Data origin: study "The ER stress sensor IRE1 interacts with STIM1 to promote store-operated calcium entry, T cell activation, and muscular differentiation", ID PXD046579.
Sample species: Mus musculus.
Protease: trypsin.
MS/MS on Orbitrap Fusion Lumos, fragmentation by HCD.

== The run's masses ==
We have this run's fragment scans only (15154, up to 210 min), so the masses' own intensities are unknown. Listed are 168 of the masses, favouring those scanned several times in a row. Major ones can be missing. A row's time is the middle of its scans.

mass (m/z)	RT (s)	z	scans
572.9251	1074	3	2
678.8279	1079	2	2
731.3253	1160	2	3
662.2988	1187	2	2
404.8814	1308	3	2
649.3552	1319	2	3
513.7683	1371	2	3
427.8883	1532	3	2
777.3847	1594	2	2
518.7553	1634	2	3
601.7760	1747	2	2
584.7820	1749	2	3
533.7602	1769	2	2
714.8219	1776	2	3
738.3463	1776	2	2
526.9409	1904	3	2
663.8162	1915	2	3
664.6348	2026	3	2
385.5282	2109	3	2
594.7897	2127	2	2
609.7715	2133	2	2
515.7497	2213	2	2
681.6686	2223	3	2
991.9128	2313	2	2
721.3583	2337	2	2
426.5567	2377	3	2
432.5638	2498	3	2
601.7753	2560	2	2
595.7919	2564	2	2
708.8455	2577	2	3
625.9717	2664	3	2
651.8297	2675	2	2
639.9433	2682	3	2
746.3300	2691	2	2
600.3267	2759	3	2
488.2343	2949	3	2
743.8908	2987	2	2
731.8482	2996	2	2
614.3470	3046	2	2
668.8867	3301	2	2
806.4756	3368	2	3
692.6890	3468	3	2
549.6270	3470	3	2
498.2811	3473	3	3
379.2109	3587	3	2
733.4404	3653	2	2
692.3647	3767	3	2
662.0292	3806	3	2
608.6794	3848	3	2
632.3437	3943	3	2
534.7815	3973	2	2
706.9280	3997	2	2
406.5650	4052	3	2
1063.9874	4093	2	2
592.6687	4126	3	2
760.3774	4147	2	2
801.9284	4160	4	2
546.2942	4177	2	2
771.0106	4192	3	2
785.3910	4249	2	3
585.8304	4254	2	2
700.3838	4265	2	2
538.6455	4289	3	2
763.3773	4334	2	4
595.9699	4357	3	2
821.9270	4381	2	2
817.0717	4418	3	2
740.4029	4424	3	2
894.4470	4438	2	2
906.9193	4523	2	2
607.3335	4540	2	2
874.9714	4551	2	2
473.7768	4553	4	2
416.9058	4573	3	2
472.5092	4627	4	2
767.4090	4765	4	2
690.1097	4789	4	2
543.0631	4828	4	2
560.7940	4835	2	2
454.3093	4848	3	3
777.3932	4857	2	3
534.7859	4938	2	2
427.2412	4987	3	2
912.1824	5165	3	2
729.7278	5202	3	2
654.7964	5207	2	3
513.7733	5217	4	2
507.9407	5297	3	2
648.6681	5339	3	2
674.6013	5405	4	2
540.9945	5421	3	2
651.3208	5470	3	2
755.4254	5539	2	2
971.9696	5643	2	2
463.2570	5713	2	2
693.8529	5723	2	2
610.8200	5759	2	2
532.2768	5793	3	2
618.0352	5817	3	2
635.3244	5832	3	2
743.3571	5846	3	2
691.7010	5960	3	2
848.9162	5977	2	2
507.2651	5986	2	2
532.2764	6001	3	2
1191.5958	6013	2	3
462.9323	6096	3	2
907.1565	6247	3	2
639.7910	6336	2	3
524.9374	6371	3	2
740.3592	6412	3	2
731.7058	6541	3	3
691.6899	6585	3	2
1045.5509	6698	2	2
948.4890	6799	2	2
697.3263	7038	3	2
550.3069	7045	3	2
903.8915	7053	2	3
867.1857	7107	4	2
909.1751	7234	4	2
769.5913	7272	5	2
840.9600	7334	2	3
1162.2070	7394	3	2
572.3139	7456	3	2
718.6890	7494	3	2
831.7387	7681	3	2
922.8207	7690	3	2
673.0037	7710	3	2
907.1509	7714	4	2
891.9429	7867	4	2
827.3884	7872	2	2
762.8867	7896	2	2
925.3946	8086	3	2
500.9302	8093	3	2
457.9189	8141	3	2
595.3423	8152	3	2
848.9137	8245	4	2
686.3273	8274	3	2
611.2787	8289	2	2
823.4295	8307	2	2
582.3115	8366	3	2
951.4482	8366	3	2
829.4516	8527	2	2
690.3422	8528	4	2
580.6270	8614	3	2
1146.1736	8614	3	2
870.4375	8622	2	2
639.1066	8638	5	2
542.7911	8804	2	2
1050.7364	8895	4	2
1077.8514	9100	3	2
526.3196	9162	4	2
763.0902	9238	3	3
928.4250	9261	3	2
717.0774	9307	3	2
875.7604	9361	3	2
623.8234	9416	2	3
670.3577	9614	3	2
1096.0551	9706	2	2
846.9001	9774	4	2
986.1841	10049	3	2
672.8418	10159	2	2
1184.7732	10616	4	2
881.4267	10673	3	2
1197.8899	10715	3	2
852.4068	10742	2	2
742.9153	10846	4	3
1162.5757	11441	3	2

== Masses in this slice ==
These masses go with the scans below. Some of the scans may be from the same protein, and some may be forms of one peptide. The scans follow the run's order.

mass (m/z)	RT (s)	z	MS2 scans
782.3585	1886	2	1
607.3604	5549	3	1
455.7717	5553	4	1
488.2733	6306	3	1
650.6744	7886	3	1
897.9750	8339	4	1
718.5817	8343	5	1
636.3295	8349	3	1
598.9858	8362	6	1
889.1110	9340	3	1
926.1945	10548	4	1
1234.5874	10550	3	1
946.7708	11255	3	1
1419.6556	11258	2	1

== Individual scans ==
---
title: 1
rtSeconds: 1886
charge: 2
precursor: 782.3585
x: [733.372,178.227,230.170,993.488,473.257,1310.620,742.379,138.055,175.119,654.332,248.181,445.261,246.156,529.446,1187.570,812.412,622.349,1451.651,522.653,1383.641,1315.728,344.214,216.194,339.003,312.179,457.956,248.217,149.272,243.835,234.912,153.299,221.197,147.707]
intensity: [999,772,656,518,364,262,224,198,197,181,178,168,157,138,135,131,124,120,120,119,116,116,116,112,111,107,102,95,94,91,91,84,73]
Peak annotations: prec-H3PO4++ at 733.372, tag ion at 230.170, y10-H3PO4 at 993.488, b2 at 473.257, y1 at 175.119, y7-H3PO4 at 654.332, a2 at 445.261, y2 at 246.156, b5 at 812.412, b1 at 344.214
What it could be:
  [TMT6plex]-NEPQNPGANS[Phospho]AR	strong

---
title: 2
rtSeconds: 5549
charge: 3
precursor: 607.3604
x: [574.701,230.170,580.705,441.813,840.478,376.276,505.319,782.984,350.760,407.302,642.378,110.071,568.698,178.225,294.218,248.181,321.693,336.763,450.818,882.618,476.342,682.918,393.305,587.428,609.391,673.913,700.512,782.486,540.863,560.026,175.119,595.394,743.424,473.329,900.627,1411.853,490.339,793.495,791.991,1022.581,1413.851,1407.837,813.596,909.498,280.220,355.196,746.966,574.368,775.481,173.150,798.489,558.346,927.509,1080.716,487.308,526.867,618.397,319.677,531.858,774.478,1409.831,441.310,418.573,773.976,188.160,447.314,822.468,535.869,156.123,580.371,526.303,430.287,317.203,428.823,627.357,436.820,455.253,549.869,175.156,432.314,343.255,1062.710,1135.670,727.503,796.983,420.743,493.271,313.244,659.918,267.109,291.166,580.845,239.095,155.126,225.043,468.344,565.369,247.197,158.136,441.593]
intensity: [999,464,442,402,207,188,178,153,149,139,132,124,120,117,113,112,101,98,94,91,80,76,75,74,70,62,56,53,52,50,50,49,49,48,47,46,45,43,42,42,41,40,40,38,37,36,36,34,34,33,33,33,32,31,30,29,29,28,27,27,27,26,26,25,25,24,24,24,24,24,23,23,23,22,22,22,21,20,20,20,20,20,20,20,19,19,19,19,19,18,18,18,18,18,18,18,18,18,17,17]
Peak annotations: prec-H3PO4+++ at 574.701, tag ion at 230.170, b4-H3PO4++ at 441.813, y5 at 840.478, y1 at 376.276, y2 at 505.319, b2++ at 350.760, b3++ at 407.302, y3 at 642.378, imm(H) at 110.071, b1++ at 294.218, y3++ at 321.693, b4-H3PO4 at 882.618, b1 at 587.428, b7-H3PO4++ at 609.391, b8-H3PO4++ at 673.913, b2 at 700.512, b6-H3PO4++ at 540.863, y4 at 743.424, b5-H3PO4++ at 490.339, y7-H3PO4 at 1022.581, b3 at 813.596, y6-H3PO4 at 909.498, b6-H3PO4 at 1080.716, y2-H2O at 487.308, y5-H2O at 822.468, y6-H3PO4++ at 455.253, y8-H3PO4 at 1135.670, y5++ at 420.743, HE internal at 267.109, b6-H2O++ at 580.845
What it could be:
  [TMT6plex]-K[TMT6plex]LLS[Phospho]PTHEK[TMT6plex]	very strong

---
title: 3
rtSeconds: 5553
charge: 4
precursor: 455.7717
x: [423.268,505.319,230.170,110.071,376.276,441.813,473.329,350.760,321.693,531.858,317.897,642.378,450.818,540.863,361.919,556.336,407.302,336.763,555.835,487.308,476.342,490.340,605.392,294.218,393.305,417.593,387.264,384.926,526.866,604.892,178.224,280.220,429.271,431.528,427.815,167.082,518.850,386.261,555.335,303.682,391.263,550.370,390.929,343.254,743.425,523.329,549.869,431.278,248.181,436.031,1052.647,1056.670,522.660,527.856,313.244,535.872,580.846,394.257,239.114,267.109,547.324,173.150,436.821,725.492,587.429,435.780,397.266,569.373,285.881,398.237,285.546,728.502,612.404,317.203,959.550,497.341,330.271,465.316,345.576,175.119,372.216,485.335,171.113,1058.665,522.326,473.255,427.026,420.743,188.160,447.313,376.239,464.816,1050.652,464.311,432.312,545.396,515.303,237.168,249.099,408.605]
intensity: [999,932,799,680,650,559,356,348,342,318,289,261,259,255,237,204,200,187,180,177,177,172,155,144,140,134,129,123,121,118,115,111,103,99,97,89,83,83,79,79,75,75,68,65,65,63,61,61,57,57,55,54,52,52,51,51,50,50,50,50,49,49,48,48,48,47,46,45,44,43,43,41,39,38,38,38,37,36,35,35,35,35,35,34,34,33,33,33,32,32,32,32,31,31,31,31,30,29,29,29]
Same neutral mass as scan 2, at another charge and at about the same time. The peaks in common include scan 2's b2++, b3++, y1, y2, y3, y3++, y4 and y5++.
Peak annotations: y2 at 505.319, tag ion at 230.170, imm(H) at 110.071, y1 at 376.276, b4-H3PO4++ at 441.813, b2++ at 350.760, y3++ at 321.693, y3 at 642.378, b6-H3PO4++ at 540.863, b3++ at 407.302, y2-H2O at 487.308, b5-H3PO4++ at 490.340, b1++ at 294.218, prec-H3PO4++++ M+1 at 431.528, y4 at 743.425, prec-H3PO4++++ at 431.278, b6-H2O++ at 580.846, b1 at 587.429, y4++ at 372.216, y5++ at 420.743
What it could be:
  [TMT6plex]-K[TMT6plex]LLS[Phospho]PTHEK[TMT6plex]	very strong

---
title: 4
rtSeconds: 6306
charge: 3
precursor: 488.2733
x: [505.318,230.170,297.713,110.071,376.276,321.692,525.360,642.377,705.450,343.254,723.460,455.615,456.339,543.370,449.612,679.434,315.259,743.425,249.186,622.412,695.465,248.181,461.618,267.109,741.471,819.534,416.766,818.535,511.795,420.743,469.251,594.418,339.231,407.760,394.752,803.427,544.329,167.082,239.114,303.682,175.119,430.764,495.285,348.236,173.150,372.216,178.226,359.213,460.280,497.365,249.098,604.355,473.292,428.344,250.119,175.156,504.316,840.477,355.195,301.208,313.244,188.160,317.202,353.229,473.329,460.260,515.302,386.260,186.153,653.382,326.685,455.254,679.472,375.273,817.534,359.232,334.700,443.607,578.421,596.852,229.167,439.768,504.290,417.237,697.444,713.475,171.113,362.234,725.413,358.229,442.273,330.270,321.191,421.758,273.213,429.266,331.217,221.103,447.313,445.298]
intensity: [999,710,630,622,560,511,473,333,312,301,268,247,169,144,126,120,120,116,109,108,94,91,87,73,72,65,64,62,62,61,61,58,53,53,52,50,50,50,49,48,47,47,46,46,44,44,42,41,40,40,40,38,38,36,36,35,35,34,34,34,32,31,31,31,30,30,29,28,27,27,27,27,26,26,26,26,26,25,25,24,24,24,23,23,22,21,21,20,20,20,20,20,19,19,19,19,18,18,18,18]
Against scan 3, this peptide measures about 357.26 Da lighter. The peaks in common include scan 3's y1, y2, y3, y3++, y4, y4++ and y5++.
Peak annotations: y2 at 505.318, tag ion at 230.170, imm(H) at 110.071, y1 at 376.276, y3++ at 321.692, b3-H3PO4 at 525.360, y3 at 642.377, b1 at 343.254, b5-H3PO4 at 723.460, prec-H3PO4+++ at 455.615, b2 at 456.339, a1 at 315.259, y4 at 743.425, b4-H3PO4 at 622.412, HE internal at 267.109, y7-H3PO4++ at 511.795, y5++ at 420.743, b5-H2O at 803.427, TH internal at 239.114, b6-H3PO4++ at 430.764, b7-H3PO4++ at 495.285, y4++ at 372.216, HE-H2O internal at 249.098, a2 at 428.344, y5 at 840.477, y6-H3PO4++ at 455.254, y4-H2O at 725.413, TH-H2O internal at 221.103
What it could be:
  [TMT6plex]-LLS[Phospho]PTHEK[TMT6plex]	very strong

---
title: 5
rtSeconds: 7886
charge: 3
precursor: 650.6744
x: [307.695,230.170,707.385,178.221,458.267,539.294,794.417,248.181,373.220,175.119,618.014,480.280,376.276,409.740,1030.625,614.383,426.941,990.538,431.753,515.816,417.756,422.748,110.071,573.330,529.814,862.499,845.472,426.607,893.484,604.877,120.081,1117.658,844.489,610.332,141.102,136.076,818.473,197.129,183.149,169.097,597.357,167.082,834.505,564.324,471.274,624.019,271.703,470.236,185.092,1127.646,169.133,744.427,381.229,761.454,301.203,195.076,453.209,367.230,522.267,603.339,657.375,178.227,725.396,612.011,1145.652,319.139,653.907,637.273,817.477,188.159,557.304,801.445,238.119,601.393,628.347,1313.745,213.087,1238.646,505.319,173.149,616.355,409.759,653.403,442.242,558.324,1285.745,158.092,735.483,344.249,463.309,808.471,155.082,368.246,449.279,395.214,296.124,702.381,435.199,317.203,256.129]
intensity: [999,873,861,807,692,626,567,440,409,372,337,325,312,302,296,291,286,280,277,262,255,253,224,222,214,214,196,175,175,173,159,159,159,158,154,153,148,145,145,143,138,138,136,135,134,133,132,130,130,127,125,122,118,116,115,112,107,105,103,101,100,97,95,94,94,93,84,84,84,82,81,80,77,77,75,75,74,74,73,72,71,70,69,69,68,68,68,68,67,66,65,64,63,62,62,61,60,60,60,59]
Peak annotations: b3++ at 307.695, tag ion at 230.170, y7-H3PO4 at 707.385, y5-H3PO4 at 539.294, y8-H3PO4 at 794.417, y3 at 373.220, y1 at 175.119, prec-H3PO4+++ at 618.014, b6++ at 480.280, b3 at 614.383, y10-H3PO4 at 990.538, b5++ at 431.753, b5-H2O++ at 422.748, b8++ at 573.330, b7++ at 529.814, b5 at 862.499, b5-NH3 at 845.472, y9-H3PO4 at 893.484, imm(F) at 120.081, a8 at 1117.658, b5-H2O at 844.489, y6-H3PO4 at 610.332, PA-CO internal at 141.102, PV internal at 197.129, PA internal at 169.097, b3-NH3 at 597.357, SP-H2O internal at 167.082, a5 at 834.505, b8-H2O++ at 564.324, b6-H2O++ at 471.274, SP internal at 185.092, b8-H2O at 1127.646, PV-CO internal at 169.133, b4-NH3 at 744.427, b4++ at 381.229, b4 at 761.454, b10++ at 657.375, b8 at 1145.652, y5++ at 319.139, y5 at 637.273, SPA-H2O internal at 238.119, b10 at 1313.745, y12-H3PO4 at 1238.646, y4-H3PO4 at 442.242, a10 at 1285.745, y1-NH3 at 158.092, SPA internal at 256.129
What it could be:
  [TMT6plex]-RIDFTPVSPAPS[Phospho]PTR	very strong

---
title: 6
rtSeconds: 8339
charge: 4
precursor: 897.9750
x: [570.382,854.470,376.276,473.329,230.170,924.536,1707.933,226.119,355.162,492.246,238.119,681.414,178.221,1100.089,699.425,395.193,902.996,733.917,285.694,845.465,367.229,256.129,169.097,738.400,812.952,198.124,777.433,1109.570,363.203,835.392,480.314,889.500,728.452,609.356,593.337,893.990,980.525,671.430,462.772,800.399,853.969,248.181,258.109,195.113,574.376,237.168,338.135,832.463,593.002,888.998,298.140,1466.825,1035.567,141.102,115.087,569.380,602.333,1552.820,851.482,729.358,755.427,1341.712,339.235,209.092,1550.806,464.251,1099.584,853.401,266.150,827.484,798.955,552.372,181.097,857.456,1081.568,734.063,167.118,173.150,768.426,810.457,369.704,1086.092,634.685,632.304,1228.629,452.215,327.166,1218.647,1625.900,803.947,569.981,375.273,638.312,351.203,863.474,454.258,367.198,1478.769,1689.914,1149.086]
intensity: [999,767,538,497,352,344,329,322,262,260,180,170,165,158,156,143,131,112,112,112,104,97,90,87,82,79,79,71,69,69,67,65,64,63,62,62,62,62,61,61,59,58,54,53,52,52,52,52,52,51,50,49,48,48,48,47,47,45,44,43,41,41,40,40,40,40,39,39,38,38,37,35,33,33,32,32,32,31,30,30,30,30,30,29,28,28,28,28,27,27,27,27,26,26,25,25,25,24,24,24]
Peak annotations: y3 at 570.382, b11-H3PO4++ at 854.470, y1 at 376.276, y2 at 473.329, tag ion at 230.170, y6 at 924.536, b11-H3PO4 at 1707.933, PQ internal at 226.119, PQE internal at 355.162, PPPAE internal at 492.246, PAS-H2O internal at 238.119, y4-H2O at 681.414, b16-H3PO4++ at 1100.089, y4 at 699.425, PPAE internal at 395.193, b12-H3PO4++ at 902.996, b8++ at 733.917, y3++ at 285.694, b1 at 367.229, PAS internal at 256.129, PA internal at 169.097, b4 at 738.400, b10++ at 812.952, PQ-CO internal at 198.124, b9++ at 777.433, b7 at 1109.570, PPPA internal at 363.203, b2 at 480.314, b3 at 609.356, b6 at 980.525, y6++ at 462.772, QE internal at 258.109, PP internal at 195.113, y2++ at 237.168, PAE internal at 298.140, b8 at 1466.825, b15-H3PO4++ at 1035.567, PA-CO internal at 141.102, b5 at 851.482, a1 at 339.235, PPA internal at 266.150, y5 at 827.484, y3-H2O at 552.372, a7 at 1081.568, PP-CO internal at 167.118, b9-H2O++ at 768.426, y5-NH3 at 810.457, b4++ at 369.704, PQEP internal at 452.215, b10-H2O++ at 803.947, y6-NH3++ at 454.258, b16++ at 1149.086
What it could be:
  [TMT6plex]-HLEELEEK[TMT6plex]SAT[Phospho]PPPAEPASLPQEPPK[TMT6plex]	strong
  [TMT6plex]-HLEELEEK[TMT6plex]S[Phospho]ATPPPAEPASLPQEPPK[TMT6plex]	very weak

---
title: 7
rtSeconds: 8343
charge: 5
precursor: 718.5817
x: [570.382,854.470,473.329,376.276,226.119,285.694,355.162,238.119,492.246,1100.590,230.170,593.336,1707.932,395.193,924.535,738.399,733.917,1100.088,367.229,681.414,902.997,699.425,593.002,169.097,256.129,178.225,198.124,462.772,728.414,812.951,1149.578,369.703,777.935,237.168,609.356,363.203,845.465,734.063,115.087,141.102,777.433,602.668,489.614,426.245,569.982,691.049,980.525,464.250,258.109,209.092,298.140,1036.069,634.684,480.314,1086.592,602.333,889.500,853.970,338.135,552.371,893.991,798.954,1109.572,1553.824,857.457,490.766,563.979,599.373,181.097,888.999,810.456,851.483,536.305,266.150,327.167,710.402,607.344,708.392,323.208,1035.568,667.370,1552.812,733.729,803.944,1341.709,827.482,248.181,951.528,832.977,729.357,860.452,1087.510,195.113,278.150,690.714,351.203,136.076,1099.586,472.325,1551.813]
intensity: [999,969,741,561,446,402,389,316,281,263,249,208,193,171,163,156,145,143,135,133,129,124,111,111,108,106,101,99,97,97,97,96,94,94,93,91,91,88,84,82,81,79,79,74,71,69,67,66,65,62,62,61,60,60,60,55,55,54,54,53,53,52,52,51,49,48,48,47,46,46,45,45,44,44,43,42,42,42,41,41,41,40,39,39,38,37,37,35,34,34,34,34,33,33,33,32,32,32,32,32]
The same neutral mass as scan 6, in a different charge state and at about the same time. Recurring here: scan 6's y2, y2++, y3, y3++, y4, y5, y6 and y6++.
Peak annotations: y3 at 570.382, b11-H3PO4++ at 854.470, y2 at 473.329, y1 at 376.276, PQ internal at 226.119, y3++ at 285.694, PQE internal at 355.162, PAS-H2O internal at 238.119, PPPAE internal at 492.246, b16-H3PO4++ M+1 at 1100.590, tag ion at 230.170, b11-H3PO4 at 1707.932, PPAE internal at 395.193, y6 at 924.535, b4 at 738.399, b8++ at 733.917, b16-H3PO4++ at 1100.088, b1 at 367.229, y4-H2O at 681.414, b12-H3PO4++ at 902.997, y4 at 699.425, PA internal at 169.097, PAS internal at 256.129, PQ-CO internal at 198.124, y6++ at 462.772, b10++ at 812.951, b4++ at 369.703, b9++ M+1 at 777.935, y2++ at 237.168, b3 at 609.356, PPPA internal at 363.203, PA-CO internal at 141.102, b9++ at 777.433, b8+++ at 489.614, b5++ at 426.245, b6 at 980.525, QE internal at 258.109, PAE internal at 298.140, b15-H3PO4++ M+1 at 1036.069, b2 at 480.314, y3-H2O at 552.371, b7 at 1109.572, b6++ at 490.766, y5-NH3 at 810.456, b5 at 851.483, PPA internal at 266.150, a4 at 710.402, b15-H3PO4++ at 1035.568, b10-H2O++ at 803.944, y5 at 827.482, b13-H3PO4++ at 951.528, PP internal at 195.113
What it could be:
  [TMT6plex]-HLEELEEK[TMT6plex]SAT[Phospho]PPPAEPASLPQEPPK[TMT6plex]	very strong

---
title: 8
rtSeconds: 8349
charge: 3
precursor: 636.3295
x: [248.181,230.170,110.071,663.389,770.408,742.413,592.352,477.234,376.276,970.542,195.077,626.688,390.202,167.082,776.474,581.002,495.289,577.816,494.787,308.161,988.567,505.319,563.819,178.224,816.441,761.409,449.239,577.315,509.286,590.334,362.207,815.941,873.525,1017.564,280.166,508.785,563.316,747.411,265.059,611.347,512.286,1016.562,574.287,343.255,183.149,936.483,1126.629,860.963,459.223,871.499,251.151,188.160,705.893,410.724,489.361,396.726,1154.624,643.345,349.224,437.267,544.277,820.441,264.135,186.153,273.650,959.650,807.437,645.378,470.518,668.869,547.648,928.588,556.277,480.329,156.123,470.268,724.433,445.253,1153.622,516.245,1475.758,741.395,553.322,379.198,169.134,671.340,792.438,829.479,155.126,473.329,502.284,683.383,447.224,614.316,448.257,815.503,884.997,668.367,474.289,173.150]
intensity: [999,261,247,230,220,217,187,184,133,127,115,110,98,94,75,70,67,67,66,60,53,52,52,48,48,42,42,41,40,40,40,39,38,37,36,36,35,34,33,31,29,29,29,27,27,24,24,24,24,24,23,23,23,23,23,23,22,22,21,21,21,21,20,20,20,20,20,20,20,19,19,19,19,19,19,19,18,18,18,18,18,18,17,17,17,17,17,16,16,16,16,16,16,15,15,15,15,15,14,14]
Peak annotations: tag ion at 230.170, y4 at 663.389, b5 at 770.408, a5 at 742.413, y3 at 592.352, b2 at 477.234, y1 at 376.276, b1 at 390.202, y5 at 776.474, y2 at 505.319, a2 at 449.239, a1 at 362.207, y6 at 873.525, b3 at 574.287, b7-H3PO4 at 936.483, b2-H2O at 459.223, a4 at 643.345, y6++ at 437.267, y4-H2O at 645.378, b3-H2O at 556.277, b4 at 671.340
What it could be:
  [TMT6plex]-C[Carbamidomethyl]SPPVPS[Phospho]PLASEK[TMT6plex]	very strong

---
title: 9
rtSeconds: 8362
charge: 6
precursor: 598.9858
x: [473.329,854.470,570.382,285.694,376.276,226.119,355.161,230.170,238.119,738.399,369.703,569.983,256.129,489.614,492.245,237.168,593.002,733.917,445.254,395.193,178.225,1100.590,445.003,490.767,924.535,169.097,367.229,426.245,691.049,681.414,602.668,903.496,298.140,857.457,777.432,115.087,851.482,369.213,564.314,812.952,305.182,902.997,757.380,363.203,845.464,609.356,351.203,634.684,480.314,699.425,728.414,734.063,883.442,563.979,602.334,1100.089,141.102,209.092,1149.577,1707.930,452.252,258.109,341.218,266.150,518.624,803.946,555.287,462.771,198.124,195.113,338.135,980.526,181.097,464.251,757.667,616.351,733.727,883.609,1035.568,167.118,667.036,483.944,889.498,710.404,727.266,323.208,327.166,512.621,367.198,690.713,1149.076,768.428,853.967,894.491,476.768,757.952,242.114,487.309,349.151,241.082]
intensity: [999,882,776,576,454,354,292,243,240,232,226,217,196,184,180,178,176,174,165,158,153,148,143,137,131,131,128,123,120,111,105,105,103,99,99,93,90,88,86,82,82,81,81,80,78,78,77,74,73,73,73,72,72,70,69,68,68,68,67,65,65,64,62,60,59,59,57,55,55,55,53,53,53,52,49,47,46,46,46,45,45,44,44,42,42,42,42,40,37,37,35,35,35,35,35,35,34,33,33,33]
The same neutral mass as scan 6, at another charge and at about the same time. Shared peaks include that scan's y1, y2, y2++, y3, y3++, y4, y6 and y6++.
Peak annotations: y2 at 473.329, b11-H3PO4++ at 854.470, y3 at 570.382, y3++ at 285.694, y1 at 376.276, PQ internal at 226.119, PQE internal at 355.161, tag ion at 230.170, PAS-H2O internal at 238.119, b4 at 738.399, b4++ at 369.703, PAS internal at 256.129, b8+++ at 489.614, PPPAE internal at 492.245, y2++ at 237.168, b8++ at 733.917, PPAE internal at 395.193, b16-H3PO4++ M+1 at 1100.590, b6++ at 490.767, y6 at 924.535, PA internal at 169.097, b1 at 367.229, b5++ at 426.245, y4-H2O at 681.414, b12-H3PO4++ M+1 at 903.496, PAE internal at 298.140, b9++ at 777.432, b5 at 851.482, PASL internal at 369.213, b10++ at 812.952, b3++ at 305.182, b12-H3PO4++ at 902.997, PPPA internal at 363.203, b3 at 609.356, b2 at 480.314, y4 at 699.425, b16-H3PO4++ at 1100.089, PA-CO internal at 141.102, b16++ M+1 at 1149.577, b11-H3PO4 at 1707.930, QE internal at 258.109, PPA internal at 266.150, b9+++ at 518.624, b10-H2O++ at 803.946, b7++ at 555.287, y6++ at 462.771, PQ-CO internal at 198.124, PP internal at 195.113, b6 at 980.526, EEK[TMT6plex] internal at 616.351, b15-H3PO4++ at 1035.568, PP-CO internal at 167.118, a4 at 710.404, b16++ at 1149.076, b9-H2O++ at 768.428, EK[TMT6plex] internal at 487.309
What it could be:
  [TMT6plex]-HLEELEEK[TMT6plex]SAT[Phospho]PPPAEPASLPQEPPK[TMT6plex]	strong
  [TMT6plex]-HLEELEEK[TMT6plex]S[Phospho]ATPPPAEPASLPQEPPK[TMT6plex]	very weak

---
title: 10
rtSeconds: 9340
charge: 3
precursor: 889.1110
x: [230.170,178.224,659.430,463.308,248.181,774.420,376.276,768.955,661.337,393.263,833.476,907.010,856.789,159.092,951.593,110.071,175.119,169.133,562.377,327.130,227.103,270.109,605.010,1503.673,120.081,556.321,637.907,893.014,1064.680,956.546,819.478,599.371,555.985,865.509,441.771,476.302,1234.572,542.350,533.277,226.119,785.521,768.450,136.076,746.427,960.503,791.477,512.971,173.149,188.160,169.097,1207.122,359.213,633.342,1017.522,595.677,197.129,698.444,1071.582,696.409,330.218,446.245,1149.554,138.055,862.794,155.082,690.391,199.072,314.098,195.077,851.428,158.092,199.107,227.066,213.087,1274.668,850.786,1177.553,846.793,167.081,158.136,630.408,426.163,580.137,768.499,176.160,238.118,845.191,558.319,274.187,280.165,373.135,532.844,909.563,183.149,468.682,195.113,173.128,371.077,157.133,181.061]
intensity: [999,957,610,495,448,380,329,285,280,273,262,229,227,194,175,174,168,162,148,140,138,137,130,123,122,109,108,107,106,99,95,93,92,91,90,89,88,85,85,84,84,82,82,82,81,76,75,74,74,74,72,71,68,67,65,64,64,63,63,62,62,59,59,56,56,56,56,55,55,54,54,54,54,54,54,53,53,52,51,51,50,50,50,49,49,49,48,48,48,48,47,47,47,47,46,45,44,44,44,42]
Peak annotations: tag ion at 230.170, b5 at 774.420, b4 at 661.337, y5++ at 393.263, imm(W) at 159.092, y7-H3PO4 at 951.593, y1 at 175.119, GPGD internal at 327.130, PGD internal at 270.109, b12 at 1503.673, y8-H3PO4 at 1064.680, y7-H3PO4++ at 476.302, b9 at 1234.572, b3 at 533.277, y5 at 785.521, a5 at 746.427, b6 at 960.503, b1 at 359.213, a4 at 633.342, b7 at 1017.522, b2 at 446.245, a8 at 1149.554, y1-NH3 at 158.092, b8 at 1177.553, y5-NH3 at 768.499, y2 at 274.187, y8-H3PO4++ at 532.844
What it could be:
  [TMT6plex]-ESSQLWGC[Carbamidomethyl]GPGDLPS[Phospho]PGK[TMT6plex]VR	very strong

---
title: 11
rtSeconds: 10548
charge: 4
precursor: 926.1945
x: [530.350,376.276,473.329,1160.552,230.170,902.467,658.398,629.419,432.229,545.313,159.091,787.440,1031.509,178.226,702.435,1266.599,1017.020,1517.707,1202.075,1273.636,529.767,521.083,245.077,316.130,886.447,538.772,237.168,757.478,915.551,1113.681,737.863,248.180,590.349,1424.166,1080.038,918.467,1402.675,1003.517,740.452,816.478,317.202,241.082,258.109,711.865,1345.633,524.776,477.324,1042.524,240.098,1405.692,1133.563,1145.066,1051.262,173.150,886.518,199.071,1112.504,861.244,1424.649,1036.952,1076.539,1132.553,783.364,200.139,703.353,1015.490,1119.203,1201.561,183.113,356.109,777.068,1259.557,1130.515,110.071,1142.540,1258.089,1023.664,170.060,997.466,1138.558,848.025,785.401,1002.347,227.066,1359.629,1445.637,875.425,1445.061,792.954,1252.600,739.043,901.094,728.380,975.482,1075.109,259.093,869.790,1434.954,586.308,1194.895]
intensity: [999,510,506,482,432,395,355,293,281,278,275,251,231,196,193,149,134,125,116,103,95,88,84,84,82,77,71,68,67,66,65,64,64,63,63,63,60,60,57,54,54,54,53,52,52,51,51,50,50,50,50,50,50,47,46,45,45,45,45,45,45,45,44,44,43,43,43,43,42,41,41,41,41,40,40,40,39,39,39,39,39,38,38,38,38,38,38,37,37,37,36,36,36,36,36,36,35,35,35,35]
Peak annotations: y3 at 530.350, y1 at 376.276, y2 at 473.329, b8 at 1160.552, tag ion at 230.170, b6 at 902.467, b4 at 658.398, y4 at 629.419, b2 at 432.229, b3 at 545.313, imm(W) at 159.091, b5 at 787.440, b7 at 1031.509, b19-H3PO4++ at 1266.599, b14++ at 1017.020, b11 at 1517.707, b18-H3PO4++ at 1202.075, b9 at 1273.636, ED internal at 245.077, EW internal at 316.130, y2++ at 237.168, y5 at 757.478, b21-H3PO4++ at 1424.166, b16-H3PO4++ at 1080.038, b10 at 1402.675, a7 at 1003.517, y5-NH3 at 740.452, b1 at 317.202, EE-H2O internal at 241.082, EQ internal at 258.109, EQ-H2O internal at 240.098, a8 M+1 at 1133.563, y6 at 886.518, a8 at 1132.553, b8-H2O at 1142.540, ED-H2O internal at 227.066, b20-H3PO4++ at 1359.629, EE internal at 259.093
What it could be:
  [TMT6plex]-SDLIEDEELEDTGK[TMT6plex]GS[Phospho]EDEWEQVGPK[TMT6plex]	strong
Probably mixed in: [TMT6plex]-GHFEAFGTLTDC[Carbamidomethyl]VVVVNPQTK[TMT6plex] (3+), giving y2 at 477.324, y4 at 702.435, y5 at 816.478, y6 at 915.551, b6 at 918.467, b7 at 975.482, b8 at 1076.539, y8 at 1113.681, b11 at 1405.692

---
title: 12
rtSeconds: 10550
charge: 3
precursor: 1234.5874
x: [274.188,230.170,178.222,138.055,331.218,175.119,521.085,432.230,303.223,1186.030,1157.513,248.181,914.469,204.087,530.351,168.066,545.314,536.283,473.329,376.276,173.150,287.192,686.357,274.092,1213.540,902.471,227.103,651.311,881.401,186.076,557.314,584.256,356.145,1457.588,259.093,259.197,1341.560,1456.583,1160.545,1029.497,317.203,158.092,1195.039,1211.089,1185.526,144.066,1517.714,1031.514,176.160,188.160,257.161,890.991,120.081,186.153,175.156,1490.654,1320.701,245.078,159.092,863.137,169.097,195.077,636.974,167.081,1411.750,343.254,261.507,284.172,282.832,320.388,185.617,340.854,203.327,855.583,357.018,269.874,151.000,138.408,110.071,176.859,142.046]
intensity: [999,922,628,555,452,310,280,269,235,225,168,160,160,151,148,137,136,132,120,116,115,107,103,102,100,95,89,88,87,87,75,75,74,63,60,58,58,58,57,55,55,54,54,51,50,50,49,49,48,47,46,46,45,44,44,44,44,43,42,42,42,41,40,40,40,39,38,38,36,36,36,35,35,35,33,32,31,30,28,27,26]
Same neutral mass as scan 11, in a different charge state and at about the same time. The peaks in common include scan 11's b3, b6, b7, b8, b11, y1, y2 and y3.
Peak annotations: tag ion at 230.170, b2 at 432.230, y3 at 530.351, b3 at 545.314, y2 at 473.329, y1 at 376.276, b6 at 902.471, b8 at 1160.545, b1 at 317.203, b11 at 1517.714, b7 at 1031.514, imm(W) at 159.092
What it could be:
  [TMT6plex]-SDLIEDEELEDTGK[TMT6plex]GS[Phospho]EDEWEQVGPK[TMT6plex]	moderate
  [TMT6plex]-SDLIEDEELEDT[Phospho]GK[TMT6plex]GSEDEWEQVGPK[TMT6plex]	very weak

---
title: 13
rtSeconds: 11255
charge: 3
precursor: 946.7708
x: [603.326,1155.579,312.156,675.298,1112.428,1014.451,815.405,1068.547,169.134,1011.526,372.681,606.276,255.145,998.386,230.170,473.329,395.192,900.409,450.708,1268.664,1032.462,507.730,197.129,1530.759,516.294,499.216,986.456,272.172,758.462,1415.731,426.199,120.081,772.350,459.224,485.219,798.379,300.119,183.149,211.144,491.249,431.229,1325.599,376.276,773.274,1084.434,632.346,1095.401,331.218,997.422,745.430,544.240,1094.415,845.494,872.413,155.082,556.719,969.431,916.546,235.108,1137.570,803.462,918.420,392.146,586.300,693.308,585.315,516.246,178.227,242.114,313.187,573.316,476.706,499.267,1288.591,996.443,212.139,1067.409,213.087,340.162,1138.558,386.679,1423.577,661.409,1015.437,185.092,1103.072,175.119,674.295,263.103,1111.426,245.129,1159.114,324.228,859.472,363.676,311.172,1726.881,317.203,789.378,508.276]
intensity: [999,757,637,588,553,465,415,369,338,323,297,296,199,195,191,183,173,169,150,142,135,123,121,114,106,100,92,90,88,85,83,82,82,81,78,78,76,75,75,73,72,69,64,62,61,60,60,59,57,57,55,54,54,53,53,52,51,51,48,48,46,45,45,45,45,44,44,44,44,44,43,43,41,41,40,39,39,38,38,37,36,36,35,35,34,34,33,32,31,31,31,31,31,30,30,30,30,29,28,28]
Peak annotations: y5 at 603.326, y11 at 1155.579, PVD internal at 312.156, b4-H3PO4 at 675.298, b7 at 1112.428, b7-H3PO4 at 1014.451, y7 at 815.405, y10 at 1068.547, PV-CO internal at 169.134, y9 at 1011.526, b3 at 606.276, y2-NH3 at 255.145, b6 at 998.386, tag ion at 230.170, b6-H3PO4 at 900.409, y12 at 1268.664, PV internal at 197.129, y14 at 1530.759, y4 at 516.294, y2 at 272.172, y13 at 1415.731, NPVD internal at 426.199, imm(F) at 120.081, b5-H3PO4 at 772.350, PVDF internal at 459.224, y7-NH3 at 798.379, PDS internal at 300.119, b2 at 491.249, b10-H3PO4 at 1325.599, b4 at 773.274, a7 at 1084.434, b7-NH3 at 1095.401, b1 at 331.218, PDSPF internal at 544.240, b7-H2O at 1094.415, GP internal at 155.082, DF-CO internal at 235.108, y11-H2O at 1137.570, y5-NH3 at 586.300, y5-H2O at 585.315, SGP internal at 242.114, y4-NH3 at 499.267, PD internal at 213.087, PQN internal at 340.162, y11-NH3 at 1138.558, b10 at 1423.577, SP internal at 185.092, y1 at 175.119, DF internal at 263.103, PF internal at 245.129, NPV internal at 311.172, y16 at 1726.881
What it could be:
  [TMT6plex]-TC[Carbamidomethyl]DS[Phospho]PQNPVDFISGPVPDSPFPR	very strong

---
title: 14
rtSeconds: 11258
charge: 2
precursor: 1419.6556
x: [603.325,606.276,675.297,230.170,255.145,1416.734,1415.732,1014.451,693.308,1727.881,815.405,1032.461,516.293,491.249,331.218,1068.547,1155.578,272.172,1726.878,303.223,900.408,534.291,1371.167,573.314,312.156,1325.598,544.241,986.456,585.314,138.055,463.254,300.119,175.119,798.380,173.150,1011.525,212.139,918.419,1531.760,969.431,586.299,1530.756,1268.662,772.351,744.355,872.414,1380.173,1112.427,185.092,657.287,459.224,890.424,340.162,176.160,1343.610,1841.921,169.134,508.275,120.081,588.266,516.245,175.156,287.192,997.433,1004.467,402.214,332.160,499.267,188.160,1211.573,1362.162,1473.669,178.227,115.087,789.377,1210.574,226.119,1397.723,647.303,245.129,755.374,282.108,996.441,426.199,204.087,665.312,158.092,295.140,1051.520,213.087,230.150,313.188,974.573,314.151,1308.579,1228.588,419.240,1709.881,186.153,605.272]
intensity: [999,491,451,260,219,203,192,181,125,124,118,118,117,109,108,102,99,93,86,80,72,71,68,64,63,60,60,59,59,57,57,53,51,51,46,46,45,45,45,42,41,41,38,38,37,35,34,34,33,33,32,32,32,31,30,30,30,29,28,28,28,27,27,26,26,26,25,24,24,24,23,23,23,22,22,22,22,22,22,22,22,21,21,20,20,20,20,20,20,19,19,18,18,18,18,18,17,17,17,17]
The same neutral mass as scan 13, at another charge and at about the same time. The peaks in common include that scan's y7, y9, y10, y11, y12, y13, y14 and y16.
Peak annotations: y5 at 603.325, b3 at 606.276, b4-H3PO4 at 675.297, tag ion at 230.170, y2-NH3 at 255.145, y13 M+1 at 1416.734, y13 at 1415.732, b7-H3PO4 at 1014.451, y16 M+1 at 1727.881, y7 at 815.405, y4 at 516.293, b2 at 491.249, b1 at 331.218, y10 at 1068.547, y11 at 1155.578, y2 at 272.172, y16 at 1726.878, a1 at 303.223, b6-H3PO4 at 900.408, PVD internal at 312.156, b10-H3PO4 at 1325.598, PDSPF internal at 544.241, y5-H2O at 585.314, a2 at 463.254, PDS internal at 300.119, y1 at 175.119, y7-NH3 at 798.380, y9 at 1011.525, y14 M+1 at 1531.760, y5-NH3 at 586.299, y14 at 1530.756, y12 at 1268.662, b5-H3PO4 at 772.351, b7 at 1112.427, SP internal at 185.092, PVDF internal at 459.224, PQN internal at 340.162, imm(F) at 120.081, b3-H2O at 588.266, y3-NH3 at 402.214, SPF internal at 332.160, y4-NH3 at 499.267, b9-H3PO4 M+1 at 1211.573, b9-H3PO4 at 1210.574, PQ internal at 226.119, y13-H2O at 1397.723, PF internal at 245.129, PDS-H2O internal at 282.108, NPVD internal at 426.199, y1-NH3 at 158.092, y10-NH3 at 1051.520, PD internal at 213.087, SPF-H2O internal at 314.151, y3 at 419.240
What it could be:
  [TMT6plex]-TC[Carbamidomethyl]DS[Phospho]PQNPVDFISGPVPDSPFPR	very strong

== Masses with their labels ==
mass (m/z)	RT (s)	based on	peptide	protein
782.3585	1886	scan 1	[TMT6plex]-NEPQNPGANS[Phospho]AR	Rab5a
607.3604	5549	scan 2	[TMT6plex]-K[TMT6plex]LLS[Phospho]PTHEK[TMT6plex]	Usp10
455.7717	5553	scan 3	[TMT6plex]-K[TMT6plex]LLS[Phospho]PTHEK[TMT6plex]	Usp10
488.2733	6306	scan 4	[TMT6plex]-LLS[Phospho]PTHEK[TMT6plex]	Usp10
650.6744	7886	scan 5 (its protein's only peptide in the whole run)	[TMT6plex]-RIDFTPVSPAPS[Phospho]PTR	Pabir2 (rests on one peptide)
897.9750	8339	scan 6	[TMT6plex]-HLEELEEK[TMT6plex]SAT[Phospho]PPPAEPASLPQEPPK[TMT6plex] (site uncertain)	G3bp2
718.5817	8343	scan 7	[TMT6plex]-HLEELEEK[TMT6plex]SAT[Phospho]PPPAEPASLPQEPPK[TMT6plex]	G3bp2
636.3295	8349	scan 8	[TMT6plex]-C[Carbamidomethyl]SPPVPS[Phospho]PLASEK[TMT6plex]	Usp10
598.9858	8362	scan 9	[TMT6plex]-HLEELEEK[TMT6plex]SAT[Phospho]PPPAEPASLPQEPPK[TMT6plex] (site uncertain)	G3bp2
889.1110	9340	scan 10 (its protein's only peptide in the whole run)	[TMT6plex]-ESSQLWGC[Carbamidomethyl]GPGDLPS[Phospho]PGK[TMT6plex]VR	Klf6 (rests on one peptide)
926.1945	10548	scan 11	[TMT6plex]-SDLIEDEELEDTGK[TMT6plex]GS[Phospho]EDEWEQVGPK[TMT6plex]	Usp10
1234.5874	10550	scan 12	[TMT6plex]-SDLIEDEELEDTGK[TMT6plex]GS[Phospho]EDEWEQVGPK[TMT6plex] (site uncertain)	Usp10
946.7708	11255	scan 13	[TMT6plex]-TC[Carbamidomethyl]DS[Phospho]PQNPVDFISGPVPDSPFPR	Usp10
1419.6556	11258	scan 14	[TMT6plex]-TC[Carbamidomethyl]DS[Phospho]PQNPVDFISGPVPDSPFPR	Usp10

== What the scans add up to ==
- Scans 2, 3, 4, 8, 11, 12, 13 and 14: 5 peptides of Ubiquitin carboxyl-terminal hydrolase 10 (Usp10, P52479). These scans cover residues 205-227, 358-370, 538-546 and 555-580 of its 792 residues.